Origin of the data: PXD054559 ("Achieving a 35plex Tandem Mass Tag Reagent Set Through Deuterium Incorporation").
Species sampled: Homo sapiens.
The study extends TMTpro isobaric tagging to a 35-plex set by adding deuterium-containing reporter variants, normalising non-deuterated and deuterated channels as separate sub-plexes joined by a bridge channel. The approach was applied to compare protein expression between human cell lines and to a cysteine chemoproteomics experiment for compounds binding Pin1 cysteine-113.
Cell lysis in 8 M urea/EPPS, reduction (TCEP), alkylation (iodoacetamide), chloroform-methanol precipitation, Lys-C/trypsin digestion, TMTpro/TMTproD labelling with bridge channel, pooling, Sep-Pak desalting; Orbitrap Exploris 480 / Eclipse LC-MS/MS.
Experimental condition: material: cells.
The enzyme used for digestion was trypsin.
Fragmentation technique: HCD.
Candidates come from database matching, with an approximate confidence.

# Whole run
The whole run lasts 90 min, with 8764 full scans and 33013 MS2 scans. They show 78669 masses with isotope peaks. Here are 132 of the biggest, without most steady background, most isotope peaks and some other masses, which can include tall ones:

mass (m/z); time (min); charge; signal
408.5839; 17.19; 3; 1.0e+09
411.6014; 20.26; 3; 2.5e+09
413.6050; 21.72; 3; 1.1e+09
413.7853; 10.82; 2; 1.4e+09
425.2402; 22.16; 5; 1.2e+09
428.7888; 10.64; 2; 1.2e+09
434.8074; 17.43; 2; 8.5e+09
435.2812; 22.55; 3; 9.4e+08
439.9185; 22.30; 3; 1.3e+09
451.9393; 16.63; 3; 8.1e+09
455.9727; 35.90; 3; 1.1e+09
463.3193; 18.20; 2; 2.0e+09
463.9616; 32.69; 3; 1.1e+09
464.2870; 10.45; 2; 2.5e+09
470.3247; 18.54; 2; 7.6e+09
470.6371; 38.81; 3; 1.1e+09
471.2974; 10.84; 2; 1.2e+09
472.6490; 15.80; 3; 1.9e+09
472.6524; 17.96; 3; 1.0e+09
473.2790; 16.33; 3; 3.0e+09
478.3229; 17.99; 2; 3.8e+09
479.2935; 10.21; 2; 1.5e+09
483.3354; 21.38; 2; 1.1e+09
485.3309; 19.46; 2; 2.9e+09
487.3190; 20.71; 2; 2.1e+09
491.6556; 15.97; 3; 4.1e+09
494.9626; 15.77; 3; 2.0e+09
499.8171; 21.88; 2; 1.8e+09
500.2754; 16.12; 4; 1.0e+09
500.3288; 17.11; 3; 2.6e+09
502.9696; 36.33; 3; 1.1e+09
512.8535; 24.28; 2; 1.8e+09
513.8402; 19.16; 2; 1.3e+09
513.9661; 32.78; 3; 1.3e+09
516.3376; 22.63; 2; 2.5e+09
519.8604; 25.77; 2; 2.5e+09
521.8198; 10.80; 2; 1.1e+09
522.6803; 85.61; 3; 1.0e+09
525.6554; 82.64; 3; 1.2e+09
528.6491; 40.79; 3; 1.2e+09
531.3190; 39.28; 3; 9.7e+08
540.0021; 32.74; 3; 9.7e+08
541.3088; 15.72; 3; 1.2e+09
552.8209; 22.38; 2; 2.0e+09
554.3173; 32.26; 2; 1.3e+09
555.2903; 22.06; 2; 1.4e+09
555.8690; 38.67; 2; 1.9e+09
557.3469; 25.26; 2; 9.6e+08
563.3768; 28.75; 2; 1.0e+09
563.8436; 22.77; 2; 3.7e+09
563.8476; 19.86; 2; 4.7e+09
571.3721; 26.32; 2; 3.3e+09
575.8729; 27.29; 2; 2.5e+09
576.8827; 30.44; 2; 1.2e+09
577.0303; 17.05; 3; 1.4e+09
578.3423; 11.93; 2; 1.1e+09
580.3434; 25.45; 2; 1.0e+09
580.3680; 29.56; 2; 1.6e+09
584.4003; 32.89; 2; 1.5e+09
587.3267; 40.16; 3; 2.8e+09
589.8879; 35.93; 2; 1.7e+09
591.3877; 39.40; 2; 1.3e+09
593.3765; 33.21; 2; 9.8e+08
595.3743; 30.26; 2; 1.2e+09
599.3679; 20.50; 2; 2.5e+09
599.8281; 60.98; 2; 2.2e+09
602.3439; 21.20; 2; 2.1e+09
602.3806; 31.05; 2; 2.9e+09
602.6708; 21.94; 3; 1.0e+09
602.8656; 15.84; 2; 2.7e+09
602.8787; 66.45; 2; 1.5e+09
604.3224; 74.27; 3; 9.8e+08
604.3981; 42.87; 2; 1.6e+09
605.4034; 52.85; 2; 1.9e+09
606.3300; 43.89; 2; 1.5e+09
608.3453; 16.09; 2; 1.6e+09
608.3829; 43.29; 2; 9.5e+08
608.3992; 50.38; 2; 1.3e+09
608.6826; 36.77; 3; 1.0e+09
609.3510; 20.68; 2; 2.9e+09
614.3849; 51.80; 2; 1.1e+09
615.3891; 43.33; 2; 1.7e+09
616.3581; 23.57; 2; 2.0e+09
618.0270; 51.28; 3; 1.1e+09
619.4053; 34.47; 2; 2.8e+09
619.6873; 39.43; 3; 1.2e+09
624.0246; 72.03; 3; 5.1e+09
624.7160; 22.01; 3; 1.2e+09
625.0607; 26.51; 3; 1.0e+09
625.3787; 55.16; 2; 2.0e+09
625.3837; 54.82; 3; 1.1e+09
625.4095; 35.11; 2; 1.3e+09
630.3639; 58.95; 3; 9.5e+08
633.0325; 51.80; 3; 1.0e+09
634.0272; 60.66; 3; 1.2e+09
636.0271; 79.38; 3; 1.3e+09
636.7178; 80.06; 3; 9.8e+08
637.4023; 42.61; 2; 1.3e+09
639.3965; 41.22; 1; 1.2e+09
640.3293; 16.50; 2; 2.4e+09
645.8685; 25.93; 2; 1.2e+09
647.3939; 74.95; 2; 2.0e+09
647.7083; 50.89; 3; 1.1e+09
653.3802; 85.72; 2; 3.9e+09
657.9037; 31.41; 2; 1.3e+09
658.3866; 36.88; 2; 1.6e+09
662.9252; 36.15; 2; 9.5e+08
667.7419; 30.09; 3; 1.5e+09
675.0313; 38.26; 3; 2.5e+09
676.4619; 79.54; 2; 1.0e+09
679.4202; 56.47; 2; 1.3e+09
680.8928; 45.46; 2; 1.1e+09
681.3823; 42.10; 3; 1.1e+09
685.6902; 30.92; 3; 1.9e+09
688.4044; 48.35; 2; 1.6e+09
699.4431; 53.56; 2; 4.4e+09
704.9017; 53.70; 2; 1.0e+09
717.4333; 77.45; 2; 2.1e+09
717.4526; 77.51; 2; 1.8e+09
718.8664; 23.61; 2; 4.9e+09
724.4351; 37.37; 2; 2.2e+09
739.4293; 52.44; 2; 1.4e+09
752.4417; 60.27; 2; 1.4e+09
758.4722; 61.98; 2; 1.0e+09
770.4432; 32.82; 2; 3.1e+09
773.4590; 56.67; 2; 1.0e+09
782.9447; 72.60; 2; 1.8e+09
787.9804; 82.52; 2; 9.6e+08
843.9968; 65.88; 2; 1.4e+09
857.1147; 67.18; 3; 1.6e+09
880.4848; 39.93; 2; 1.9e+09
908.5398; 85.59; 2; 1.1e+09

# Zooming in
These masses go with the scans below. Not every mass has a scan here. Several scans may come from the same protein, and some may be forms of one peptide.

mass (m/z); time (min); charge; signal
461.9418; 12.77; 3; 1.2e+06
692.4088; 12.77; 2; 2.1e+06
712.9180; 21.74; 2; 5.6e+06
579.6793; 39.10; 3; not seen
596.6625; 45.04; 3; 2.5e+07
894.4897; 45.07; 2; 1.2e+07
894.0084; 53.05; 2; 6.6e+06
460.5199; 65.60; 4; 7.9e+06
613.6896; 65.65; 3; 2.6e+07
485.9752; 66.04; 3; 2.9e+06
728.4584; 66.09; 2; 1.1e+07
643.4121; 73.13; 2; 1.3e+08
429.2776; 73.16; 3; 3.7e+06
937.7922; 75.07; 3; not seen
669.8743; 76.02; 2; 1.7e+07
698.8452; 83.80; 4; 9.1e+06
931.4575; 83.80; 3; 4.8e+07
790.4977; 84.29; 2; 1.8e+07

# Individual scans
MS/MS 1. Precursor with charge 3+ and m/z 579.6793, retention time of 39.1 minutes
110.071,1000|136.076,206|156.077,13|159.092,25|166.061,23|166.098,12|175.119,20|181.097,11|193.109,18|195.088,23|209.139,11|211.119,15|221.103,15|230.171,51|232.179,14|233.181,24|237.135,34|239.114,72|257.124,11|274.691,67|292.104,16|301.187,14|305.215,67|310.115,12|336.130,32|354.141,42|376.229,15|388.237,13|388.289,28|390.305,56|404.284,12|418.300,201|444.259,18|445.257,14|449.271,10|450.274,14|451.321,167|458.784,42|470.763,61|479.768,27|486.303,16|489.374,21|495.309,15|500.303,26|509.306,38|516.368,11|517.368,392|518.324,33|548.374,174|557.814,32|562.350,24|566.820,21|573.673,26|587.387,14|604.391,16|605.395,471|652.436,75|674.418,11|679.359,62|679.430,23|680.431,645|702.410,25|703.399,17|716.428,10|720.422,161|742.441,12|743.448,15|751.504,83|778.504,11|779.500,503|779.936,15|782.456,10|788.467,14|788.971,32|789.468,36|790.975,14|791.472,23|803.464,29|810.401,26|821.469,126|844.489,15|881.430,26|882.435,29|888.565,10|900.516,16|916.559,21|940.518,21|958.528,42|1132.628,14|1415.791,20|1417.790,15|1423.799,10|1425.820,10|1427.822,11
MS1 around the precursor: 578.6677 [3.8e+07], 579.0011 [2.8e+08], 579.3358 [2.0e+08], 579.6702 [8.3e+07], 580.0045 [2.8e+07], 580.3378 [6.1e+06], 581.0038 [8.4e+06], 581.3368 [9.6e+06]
Assigned peaks: imm H (110.07), b3 (680.43), b4 (779.50), y3 (605.40), b2 (517.37), imm Y (136.08), b1 (418.30), y2 (548.37), y1 (451.32), y4 (720.42), y5 (821.47), a4 (751.50), a3 (652.44), int. HT (239.11), intact tag (305.22), y2^2+ (274.69), y6-H2O^2+ (470.76), a1 (390.31), int. HTN[+0.9840] (354.14), b5^2+ (458.78), y6 (958.53), b6^2+ (509.31), int. VH (237.14), b7-H2O^2+ (557.81), int. HTN[+0.9840]-H2O (336.13), y5-H2O (803.46), y6^2+ (479.77), b6-H2O^2+ (500.30), prec-H2O^3+ (573.67), y4-H2O (702.41), y6-H2O (940.52), b7^2+ (566.82), b5 (916.56), a2 (489.37), y4-NH3 (703.40), int. HT-CO (211.12), int. HT-H2O (221.10), b7 (1132.63), y3-H2O (587.39), int. VH-CO (209.14), a5 (888.57)
Top candidate: [+304.2071]-LVYVHTN[+0.9840]GPK[+304.2071] (confidence 99%)

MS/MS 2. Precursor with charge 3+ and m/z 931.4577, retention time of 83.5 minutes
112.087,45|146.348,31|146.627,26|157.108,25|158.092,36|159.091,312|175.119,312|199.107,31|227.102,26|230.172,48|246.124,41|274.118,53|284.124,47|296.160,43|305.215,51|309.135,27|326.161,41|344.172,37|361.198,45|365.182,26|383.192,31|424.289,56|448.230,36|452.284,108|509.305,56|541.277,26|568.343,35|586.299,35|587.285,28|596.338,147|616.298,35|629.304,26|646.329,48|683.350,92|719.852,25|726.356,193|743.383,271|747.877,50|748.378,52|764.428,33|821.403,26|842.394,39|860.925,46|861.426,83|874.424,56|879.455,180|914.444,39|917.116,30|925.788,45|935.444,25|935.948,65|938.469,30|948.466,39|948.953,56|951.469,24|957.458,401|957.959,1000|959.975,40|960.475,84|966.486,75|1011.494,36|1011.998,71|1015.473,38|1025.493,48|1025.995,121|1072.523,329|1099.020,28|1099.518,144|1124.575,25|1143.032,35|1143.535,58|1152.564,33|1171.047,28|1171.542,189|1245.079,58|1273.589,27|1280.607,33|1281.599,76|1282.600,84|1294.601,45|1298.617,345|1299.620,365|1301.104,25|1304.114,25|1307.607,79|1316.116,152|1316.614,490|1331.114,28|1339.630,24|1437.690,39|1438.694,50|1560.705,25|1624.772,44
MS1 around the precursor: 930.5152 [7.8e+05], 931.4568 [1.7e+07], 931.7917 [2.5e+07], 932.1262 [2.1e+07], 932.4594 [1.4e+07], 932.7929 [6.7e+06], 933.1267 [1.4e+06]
Assigned peaks: y15^2+ (957.46), y11 M+1 (1299.62), y11 (1298.62), y9 (1072.52), y1 (175.12), imm W (159.09), y6 (743.38), y6-NH3 (726.36), b6 (879.46), b3 (596.34), b1 (452.28), b14^2+ M+1 (960.48), y11-NH3 M+1 (1282.60), b12^2+ M+1 (861.43), y11-NH3 (1281.60), b7 (966.49), b2 (509.31), a1 (424.29), y7 (874.42), y15-NH3^2+ (948.95), int. SW (274.12), b10^2+ M+1 (748.38), intact tag (305.22), b10^2+ (747.88), y12-NH3 M+1 (1438.69), b15^2+ (1025.49), y5 (646.33), int. PAD (284.12), b12^2+ (860.93), imm R-NH3 (112.09), y2 (361.20), prec-NH3^3+ (925.79), int. PPT (296.16), int. SW-CO (246.12), b14^2+ (959.98), y12-NH3 (1437.69), b7-H2O (948.47), y2-NH3 (344.17), y1-NH3 (158.09), y3 (448.23), int. SWWR (616.30), a3 (568.34), b5 (764.43), y11-H2O (1280.61), b8 (1152.56), int. PPTS (383.19), int. PT (199.11), y18^2+ (1099.02), y20^2+ (1171.05), y5-NH3 (629.30), int. PE (227.10), b20-NH3^2+ (1301.10), y1-H2O (157.11), a8 (1124.58), b14-NH3^2+ (951.47)
Top candidate: [+304.2071]-FGSPADSWWRPEPTMPPTSWR (confidence 99%)

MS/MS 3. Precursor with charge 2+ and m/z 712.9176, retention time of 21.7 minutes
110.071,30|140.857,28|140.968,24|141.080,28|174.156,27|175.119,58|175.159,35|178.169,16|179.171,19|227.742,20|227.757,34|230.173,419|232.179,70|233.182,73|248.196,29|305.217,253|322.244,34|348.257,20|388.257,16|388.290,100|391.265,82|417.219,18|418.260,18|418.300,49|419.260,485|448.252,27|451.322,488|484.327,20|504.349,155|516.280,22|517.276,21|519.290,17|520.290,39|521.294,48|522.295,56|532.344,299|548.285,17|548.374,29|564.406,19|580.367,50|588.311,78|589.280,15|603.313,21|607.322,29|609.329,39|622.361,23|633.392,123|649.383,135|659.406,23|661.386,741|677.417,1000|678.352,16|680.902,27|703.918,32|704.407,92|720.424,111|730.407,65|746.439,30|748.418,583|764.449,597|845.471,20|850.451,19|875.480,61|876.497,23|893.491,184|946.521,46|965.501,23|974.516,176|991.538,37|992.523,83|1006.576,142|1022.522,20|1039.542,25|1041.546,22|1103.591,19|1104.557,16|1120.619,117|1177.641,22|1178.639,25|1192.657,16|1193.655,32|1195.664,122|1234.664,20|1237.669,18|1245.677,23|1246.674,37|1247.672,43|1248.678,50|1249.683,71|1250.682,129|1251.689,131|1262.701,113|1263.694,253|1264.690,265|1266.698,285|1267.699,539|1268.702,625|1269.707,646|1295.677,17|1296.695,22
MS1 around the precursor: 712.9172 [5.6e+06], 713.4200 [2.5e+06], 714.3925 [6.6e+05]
Assigned peaks: y3 (677.42), b3 (661.39), y4 (764.45), b4 (748.42), y1 (451.32), b1 (419.26), b2 (532.34), intact tag (305.22), y5 (893.49), b6 (974.52), a2 (504.35), y6 (1006.58), a3 (633.39), a4 (720.42), prec-NH3^2+ (704.41), a1 (391.27), b4-H2O (730.41), y5-H2O (875.48), y2 (580.37), a6 (946.52), prec-H2O^2+ (703.92), y4-H2O (746.44), y3-H2O (659.41), b5 (845.47)
Top candidate: [+304.2071]-NLESPEK[+304.2071] (confidence 99%)

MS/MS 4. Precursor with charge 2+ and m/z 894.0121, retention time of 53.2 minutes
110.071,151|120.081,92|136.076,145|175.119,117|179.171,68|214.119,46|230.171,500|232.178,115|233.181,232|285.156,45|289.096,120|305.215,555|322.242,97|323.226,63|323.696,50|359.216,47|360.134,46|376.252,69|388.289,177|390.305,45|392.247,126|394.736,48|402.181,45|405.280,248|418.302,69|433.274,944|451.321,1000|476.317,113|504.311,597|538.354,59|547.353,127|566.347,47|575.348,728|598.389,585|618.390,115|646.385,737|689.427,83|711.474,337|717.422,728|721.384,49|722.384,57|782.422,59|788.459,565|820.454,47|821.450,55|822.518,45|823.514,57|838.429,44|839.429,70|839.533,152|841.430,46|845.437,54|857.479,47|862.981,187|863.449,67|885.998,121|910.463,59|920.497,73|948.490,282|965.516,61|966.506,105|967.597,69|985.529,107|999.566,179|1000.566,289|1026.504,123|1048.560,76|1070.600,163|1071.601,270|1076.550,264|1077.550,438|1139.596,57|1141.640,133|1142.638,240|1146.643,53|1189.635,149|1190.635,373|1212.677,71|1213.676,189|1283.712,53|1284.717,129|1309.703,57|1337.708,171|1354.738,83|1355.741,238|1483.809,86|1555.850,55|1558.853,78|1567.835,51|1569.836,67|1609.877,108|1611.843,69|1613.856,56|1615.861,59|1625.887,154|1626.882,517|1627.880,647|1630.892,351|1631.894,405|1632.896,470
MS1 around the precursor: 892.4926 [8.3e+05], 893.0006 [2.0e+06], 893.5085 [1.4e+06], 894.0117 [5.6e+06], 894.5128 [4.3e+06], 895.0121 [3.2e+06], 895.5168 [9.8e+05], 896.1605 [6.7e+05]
Assigned peaks: y1 (451.32), b1 (433.27), b4 (646.39), b3 (575.35), b5 (717.42), b2 (504.31), y2 (598.39), b6 (788.46), intact tag (305.22), y3 (711.47), b7 (948.49), b8 (1076.55), a1 (405.28), y5 (999.57), y6 (1070.60), y4 (839.53), b9 (1189.64), y7 (1141.64), a3 (547.35), int. C[+57.0215]Q (289.10), a4 (618.39), a2 (476.32), imm F (120.08), y10 (1354.74), a5 (689.43), a8 (1048.56), a7 (920.50), y8 (1212.68), y9 (1283.71), int. AC[+57.0215]Q (360.13), int. AAA (214.12), int. AAAA (285.16), int. C[+57.0215]QL (402.18)
Top candidate: [+304.2071]-QAAAAAC[+57.0215]QLFK[+304.2071] (confidence 99%)

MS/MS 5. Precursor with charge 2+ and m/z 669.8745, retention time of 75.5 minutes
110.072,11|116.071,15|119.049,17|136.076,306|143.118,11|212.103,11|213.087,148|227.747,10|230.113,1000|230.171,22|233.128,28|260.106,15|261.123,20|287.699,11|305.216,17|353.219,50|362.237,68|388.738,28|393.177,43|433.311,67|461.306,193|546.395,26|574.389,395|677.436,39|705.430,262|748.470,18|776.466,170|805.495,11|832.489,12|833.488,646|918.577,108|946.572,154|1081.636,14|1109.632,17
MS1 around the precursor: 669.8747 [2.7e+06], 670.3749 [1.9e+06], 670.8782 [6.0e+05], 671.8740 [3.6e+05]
Assigned peaks: y2 (230.11), b6 (833.49), b3 (574.39), imm Y (136.08), b4 (705.43), b2 (461.31), b5 (776.47), b7 (946.57), y2-NH3 (213.09), a7 (918.58), b1 (362.24), a2 (433.31), y3 (393.18), a4 (677.44), int. YP-CO (233.13), a3 (546.40), int. YP (261.12), a5 (748.47), intact tag (305.22), b8 (1109.63), int. MAG (260.11), a8 (1081.64), y2-H2O (212.10), a6 (805.50)
Top candidate: [+304.2071]-GVLMAGLYPN (confidence 99%)

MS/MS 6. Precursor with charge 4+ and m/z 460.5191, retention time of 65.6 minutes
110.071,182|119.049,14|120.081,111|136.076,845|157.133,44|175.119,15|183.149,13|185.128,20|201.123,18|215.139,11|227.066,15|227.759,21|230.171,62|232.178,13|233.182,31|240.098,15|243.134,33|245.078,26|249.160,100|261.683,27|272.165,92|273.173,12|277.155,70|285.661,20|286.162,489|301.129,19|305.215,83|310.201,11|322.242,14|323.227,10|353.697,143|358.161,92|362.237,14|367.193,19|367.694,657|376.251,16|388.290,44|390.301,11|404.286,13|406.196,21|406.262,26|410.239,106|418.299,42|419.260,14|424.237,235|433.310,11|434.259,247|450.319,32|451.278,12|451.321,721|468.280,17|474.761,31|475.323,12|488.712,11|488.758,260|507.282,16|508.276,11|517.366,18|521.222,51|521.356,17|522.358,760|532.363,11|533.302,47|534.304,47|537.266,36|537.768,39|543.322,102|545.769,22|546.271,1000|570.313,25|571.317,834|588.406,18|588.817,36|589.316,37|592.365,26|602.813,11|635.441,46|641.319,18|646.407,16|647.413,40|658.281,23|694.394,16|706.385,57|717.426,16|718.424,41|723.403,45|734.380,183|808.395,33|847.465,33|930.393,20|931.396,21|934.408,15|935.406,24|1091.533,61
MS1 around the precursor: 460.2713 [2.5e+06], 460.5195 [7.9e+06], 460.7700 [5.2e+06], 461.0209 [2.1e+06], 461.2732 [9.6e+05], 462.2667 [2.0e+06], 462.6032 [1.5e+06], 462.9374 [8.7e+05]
Assigned peaks: b6^2+ (546.27), imm Y (136.08), b2 (571.32), y2 (522.36), y1 (451.32), b3^2+ (367.69), b2^2+ (286.16), b5^2+ (488.76), b1 (434.26), b4^2+ (424.24), b3 (734.38), imm H (110.07), a2 (543.32), int. LED (358.16), intact tag (305.22), b2-H2O^2+ (277.16), b6 (1091.53), a3 (706.39), int. YLED (521.22), y3 (635.44), int. LA-CO (157.13), b6-H2O^2+ M+1 (537.77), b6-H2O^2+ (537.27), b4 (847.47), int. LE (243.13), y2^2+ (261.68), a1 (406.26), int. ED (245.08), int. YLE (406.20), int. LA (185.13), int. HY (301.13), y9-H2O^2+ (694.39), int. ED-H2O (227.07), y1-H2O (433.31), int. LE-CO (215.14), b7^2+ (602.81)
Top candidate: [+304.2071]-EHYLEDILAK[+304.2071] (confidence 99%)

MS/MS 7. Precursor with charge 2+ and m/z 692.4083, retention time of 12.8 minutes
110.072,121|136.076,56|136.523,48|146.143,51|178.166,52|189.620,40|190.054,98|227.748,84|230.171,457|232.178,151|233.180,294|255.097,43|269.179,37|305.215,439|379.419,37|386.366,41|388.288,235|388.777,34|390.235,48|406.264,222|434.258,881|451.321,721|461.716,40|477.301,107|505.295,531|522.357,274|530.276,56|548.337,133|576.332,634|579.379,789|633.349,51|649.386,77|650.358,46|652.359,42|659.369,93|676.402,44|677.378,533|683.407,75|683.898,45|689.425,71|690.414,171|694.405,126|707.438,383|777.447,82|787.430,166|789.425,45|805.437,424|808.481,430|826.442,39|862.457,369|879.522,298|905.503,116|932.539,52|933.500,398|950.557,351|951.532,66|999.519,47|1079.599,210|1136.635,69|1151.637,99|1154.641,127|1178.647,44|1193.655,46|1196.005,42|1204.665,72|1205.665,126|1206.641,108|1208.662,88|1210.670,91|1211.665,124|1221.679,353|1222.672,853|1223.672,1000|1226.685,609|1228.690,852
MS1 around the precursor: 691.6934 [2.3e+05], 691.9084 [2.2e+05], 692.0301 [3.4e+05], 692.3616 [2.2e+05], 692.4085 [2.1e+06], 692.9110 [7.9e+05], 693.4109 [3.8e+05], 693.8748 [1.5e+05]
Assigned peaks: b1 (434.26), y3 (579.38), y1 (451.32), b3 (576.33), b4 (677.38), b2 (505.30), intact tag (305.22), y5 (808.48), b5 (805.44), b7 (933.50), y4 (707.44), b6 (862.46), y7 (950.56), y6 (879.52), y2 (522.36), a1 (406.26), y4-NH3 (690.41), b5-H2O (787.43), a3 (548.34), a7 (905.50), a2 (477.30), b4-H2O (659.37), a5 (777.45), a4 (649.39), prec-H2O^2+ (683.41), y4-H2O (689.43), prec-NH3^2+ (683.90)
Top candidate: [+304.2071]-EAATQGAK[+304.2071] (confidence 99%)

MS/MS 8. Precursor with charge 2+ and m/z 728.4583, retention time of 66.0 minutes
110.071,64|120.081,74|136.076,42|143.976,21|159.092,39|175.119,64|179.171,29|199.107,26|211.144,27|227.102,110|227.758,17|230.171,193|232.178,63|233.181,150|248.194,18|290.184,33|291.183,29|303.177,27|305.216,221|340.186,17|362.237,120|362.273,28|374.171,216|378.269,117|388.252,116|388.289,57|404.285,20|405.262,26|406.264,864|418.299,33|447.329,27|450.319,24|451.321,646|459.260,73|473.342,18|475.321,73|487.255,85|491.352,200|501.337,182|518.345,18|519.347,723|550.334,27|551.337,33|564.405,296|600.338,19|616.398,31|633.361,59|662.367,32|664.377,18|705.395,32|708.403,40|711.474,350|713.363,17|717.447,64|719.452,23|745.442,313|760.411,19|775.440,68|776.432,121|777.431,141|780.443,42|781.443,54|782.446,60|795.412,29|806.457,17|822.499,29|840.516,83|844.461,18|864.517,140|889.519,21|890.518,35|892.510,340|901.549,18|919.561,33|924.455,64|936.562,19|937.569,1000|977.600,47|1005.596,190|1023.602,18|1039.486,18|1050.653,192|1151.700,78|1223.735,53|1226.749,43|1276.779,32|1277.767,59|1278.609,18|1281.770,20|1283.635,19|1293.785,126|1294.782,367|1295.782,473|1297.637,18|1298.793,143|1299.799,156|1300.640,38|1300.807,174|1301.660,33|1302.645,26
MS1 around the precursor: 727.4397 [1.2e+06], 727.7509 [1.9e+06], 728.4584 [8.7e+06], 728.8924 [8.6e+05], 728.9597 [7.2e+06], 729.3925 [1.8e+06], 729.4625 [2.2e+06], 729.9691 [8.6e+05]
Assigned peaks: y5 (937.57), b1 (406.26), b2 (519.35), y1 (451.32), y3 (711.47), b5 (892.51), b4 (745.44), y2 (564.41), intact tag (305.22), int. PEF (374.17), a2 (491.35), y6 (1050.65), b6 (1005.60), b2-H2O (501.34), a5 (864.52), a1 (378.27), int. PE (227.10), int. LPEF (487.26), y4 (840.52), imm F (120.08), a4 (717.45), a6 (977.60), y5-H2O (919.56), b3 (616.40), y4-H2O (822.50), int. LP (211.14), int. PE-CO (199.11), prec-H2O^2+ (719.45), int. LPE (340.19)
Top candidate: [+304.2071]-TLPEFIK[+304.2071] (confidence 99%)
Likely interfering peptide: [+304.2071]-LDELYGTWR (2+), giving y1 (175.12), b3 (662.37), y6 (795.41), y7 (924.46), y8 (1039.49)

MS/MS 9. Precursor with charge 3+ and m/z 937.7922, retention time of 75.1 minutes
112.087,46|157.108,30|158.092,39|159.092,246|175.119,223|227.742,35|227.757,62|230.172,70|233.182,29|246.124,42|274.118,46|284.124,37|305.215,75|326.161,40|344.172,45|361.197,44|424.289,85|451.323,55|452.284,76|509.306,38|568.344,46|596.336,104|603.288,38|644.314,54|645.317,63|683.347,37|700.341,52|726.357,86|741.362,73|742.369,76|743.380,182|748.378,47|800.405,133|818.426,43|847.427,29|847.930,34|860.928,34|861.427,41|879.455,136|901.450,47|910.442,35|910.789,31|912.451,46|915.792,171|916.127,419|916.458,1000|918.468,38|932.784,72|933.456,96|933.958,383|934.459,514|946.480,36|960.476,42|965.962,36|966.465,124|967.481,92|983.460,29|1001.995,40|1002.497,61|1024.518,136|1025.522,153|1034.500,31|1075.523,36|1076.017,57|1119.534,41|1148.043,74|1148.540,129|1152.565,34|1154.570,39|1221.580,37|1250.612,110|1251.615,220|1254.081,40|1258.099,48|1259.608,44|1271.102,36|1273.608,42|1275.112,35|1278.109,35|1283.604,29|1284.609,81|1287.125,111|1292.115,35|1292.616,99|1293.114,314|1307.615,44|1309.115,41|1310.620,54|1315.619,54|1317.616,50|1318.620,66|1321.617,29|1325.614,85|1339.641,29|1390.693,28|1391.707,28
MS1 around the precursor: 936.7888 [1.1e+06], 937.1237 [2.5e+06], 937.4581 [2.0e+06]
Assigned peaks: imm W (159.09), y1 (175.12), y11-CH4SO M+1 (1251.62), y6 (743.38), y9-CH4SO M+1 (1025.52), y9-CH4SO (1024.52), b6 (879.46), y11-CH4SO (1250.61), b3 (596.34), y6-NH3 (726.36), a1 (424.29), b1 (452.28), intact tag (305.22), b20^2+ (1317.62), a3 (568.34), imm R-NH3 (112.09), y2-NH3 (344.17), y2 (361.20), b20-NH3^2+ (1309.12), b12^2+ M+1 (861.43), y1-NH3 (158.09), b2 (509.31), b8 (1152.57), b12^2+ (860.93), y1-H2O (157.11)
Top candidate: [+304.2071]-FGSPADSWWRPEPTM[+15.9949]PPTSWR isolated at M+3 (confidence 85%)

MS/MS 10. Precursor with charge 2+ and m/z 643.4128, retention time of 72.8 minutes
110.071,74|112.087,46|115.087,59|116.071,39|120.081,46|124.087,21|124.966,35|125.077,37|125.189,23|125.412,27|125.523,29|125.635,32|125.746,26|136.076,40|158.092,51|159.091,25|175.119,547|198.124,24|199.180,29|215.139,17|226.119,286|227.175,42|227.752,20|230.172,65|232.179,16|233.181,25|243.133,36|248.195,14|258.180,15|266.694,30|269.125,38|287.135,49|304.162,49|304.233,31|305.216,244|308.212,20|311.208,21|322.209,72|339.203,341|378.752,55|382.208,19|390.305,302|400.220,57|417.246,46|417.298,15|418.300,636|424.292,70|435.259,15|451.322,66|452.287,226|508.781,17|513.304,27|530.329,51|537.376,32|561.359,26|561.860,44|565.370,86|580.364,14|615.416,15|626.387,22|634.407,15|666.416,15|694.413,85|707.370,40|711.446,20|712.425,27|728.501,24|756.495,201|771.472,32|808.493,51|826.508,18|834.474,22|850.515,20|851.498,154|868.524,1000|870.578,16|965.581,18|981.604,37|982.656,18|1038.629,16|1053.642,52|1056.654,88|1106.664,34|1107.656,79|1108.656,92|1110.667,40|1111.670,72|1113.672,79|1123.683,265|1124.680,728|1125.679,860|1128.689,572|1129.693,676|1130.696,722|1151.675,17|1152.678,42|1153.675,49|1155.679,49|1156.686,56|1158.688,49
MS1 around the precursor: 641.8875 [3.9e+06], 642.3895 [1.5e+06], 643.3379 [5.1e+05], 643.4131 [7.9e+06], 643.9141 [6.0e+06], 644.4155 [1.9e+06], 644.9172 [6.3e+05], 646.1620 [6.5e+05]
Assigned peaks: y7 (868.52), b1 (418.30), y1 (175.12), int. PQL (339.20), a1 (390.31), intact tag (305.22), int. PQLL (452.29), b4 (756.50), y7-NH3 (851.50), int. PQLLL (565.37), int. PQLLLE (694.41), y5^2+ (322.21), y3-NH3 (400.22), y4 (530.33), y1-NH3 (158.09), y2 (304.16), y2-NH3 (287.14), y3 (417.25), imm R-NH3 (112.09), y6 (771.47), y4-NH3 (513.30), a4 (728.50), b3-NH3 (626.39), y7-H2O (850.52), b6 (982.66), prec-H2O^2+ (634.41), a3 (615.42)
Top candidate: [+304.2071]-IPQLLLER (confidence 99%)

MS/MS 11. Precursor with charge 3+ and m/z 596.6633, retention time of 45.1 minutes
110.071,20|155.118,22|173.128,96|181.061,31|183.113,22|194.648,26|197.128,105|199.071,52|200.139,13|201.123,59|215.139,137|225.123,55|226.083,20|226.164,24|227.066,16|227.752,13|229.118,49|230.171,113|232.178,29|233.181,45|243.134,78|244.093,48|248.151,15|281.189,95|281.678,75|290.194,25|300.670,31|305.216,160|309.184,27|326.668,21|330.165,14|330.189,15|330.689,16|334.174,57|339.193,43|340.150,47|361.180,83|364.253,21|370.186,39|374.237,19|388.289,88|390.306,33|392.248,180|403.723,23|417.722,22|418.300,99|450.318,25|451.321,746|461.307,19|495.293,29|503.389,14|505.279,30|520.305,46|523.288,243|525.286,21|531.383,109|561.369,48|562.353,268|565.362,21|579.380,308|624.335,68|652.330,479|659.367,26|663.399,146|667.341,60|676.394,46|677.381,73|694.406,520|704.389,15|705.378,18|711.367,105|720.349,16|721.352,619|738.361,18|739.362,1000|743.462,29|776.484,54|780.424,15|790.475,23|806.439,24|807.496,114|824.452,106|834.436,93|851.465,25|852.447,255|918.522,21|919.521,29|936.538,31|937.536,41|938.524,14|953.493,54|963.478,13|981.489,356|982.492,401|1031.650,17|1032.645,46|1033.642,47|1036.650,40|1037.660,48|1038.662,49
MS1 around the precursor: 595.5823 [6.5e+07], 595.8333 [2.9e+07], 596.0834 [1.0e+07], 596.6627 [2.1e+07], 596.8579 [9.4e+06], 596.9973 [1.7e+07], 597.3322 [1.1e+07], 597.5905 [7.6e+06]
Assigned peaks: b4 (739.36), y1 (451.32), b4-H2O (721.35), y3 (694.41), b3 (652.33), b6 M+1 (982.49), b6 (981.49), y2 (579.38), y2-NH3 (562.35), b5 (852.45), b2 (523.29), b1 (392.25), intact tag (305.22), int. IE-CO (215.14), y4 (807.50), a5 (824.45), a4 (711.37), int. SI-CO (173.13), b5-H2O (834.44), int. IE (243.13), y2-NH3^2+ (281.68), y3-NH3 (677.38), a3 (624.34), int. SI (201.12), int. IE-H2O (225.12), a6 (953.49), int. ID (229.12), int. DQ (244.09), y2-H2O (561.37), y3-H2O (676.39), y3-NH3^2+ (339.19), y5 (936.54), b2-H2O (505.28), a2 (495.29), y2^2+ (290.19), y1^2+ (226.16), int. SI-H2O (183.11), a1 (364.25), y5-H2O (918.52), int. ESI (330.17), b6-H2O (963.48)
Top candidate: [+304.2071]-SMESIEIDQK[+304.2071] (confidence 99%)

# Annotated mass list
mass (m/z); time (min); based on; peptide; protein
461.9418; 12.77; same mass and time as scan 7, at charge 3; [+304.2071]-EAATQGAK[+304.2071]; NIT2
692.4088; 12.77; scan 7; [+304.2071]-EAATQGAK[+304.2071]; NIT2
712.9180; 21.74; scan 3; [+304.2071]-NLESPEK[+304.2071]; CHML
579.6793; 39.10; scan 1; [+304.2071]-LVYVHTN[+0.9840]GPK[+304.2071]; DHX30
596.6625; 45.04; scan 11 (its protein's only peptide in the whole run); [+304.2071]-SMESIEIDQK[+304.2071]; MAP2K7 (rests on one peptide)
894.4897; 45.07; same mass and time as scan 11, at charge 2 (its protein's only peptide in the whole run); [+304.2071]-SMESIEIDQK[+304.2071]; MAP2K7 (rests on one peptide)
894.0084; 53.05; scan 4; [+304.2071]-QAAAAAC[+57.0215]QLFK[+304.2071]; DHX30
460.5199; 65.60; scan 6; [+304.2071]-EHYLEDILAK[+304.2071]; DHX30
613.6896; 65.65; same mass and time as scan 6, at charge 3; [+304.2071]-EHYLEDILAK[+304.2071]; DHX30
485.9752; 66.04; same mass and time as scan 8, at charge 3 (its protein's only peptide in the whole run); [+304.2071]-TLPEFIK[+304.2071]; THEMIS2 (rests on one peptide)
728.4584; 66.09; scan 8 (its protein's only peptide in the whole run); [+304.2071]-TLPEFIK[+304.2071]; THEMIS2 (rests on one peptide)
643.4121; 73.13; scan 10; [+304.2071]-IPQLLLER; DHX30
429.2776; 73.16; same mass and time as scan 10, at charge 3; [+304.2071]-IPQLLLER; DHX30
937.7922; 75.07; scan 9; [+304.2071]-FGSPADSWWRPEPTM[+15.9949]PPTSWR isolated at M+3; DHX30
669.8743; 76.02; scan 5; [+304.2071]-GVLMAGLYPN; DHX30
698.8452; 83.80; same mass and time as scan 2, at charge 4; [+304.2071]-FGSPADSWWRPEPTMPPTSWR; DHX30
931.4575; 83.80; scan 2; [+304.2071]-FGSPADSWWRPEPTMPPTSWR; DHX30
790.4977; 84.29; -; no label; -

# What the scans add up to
- Scans 1, 2, 4, 5, 6, 9 and 10: 6 peptides of ATP-dependent RNA helicase DHX30 (DHX30, Q7L2E3). These scans cover residues 74-83, 112-122, 146-166, 467-474, 620-629 and 1017-1026 of its 1194 residues.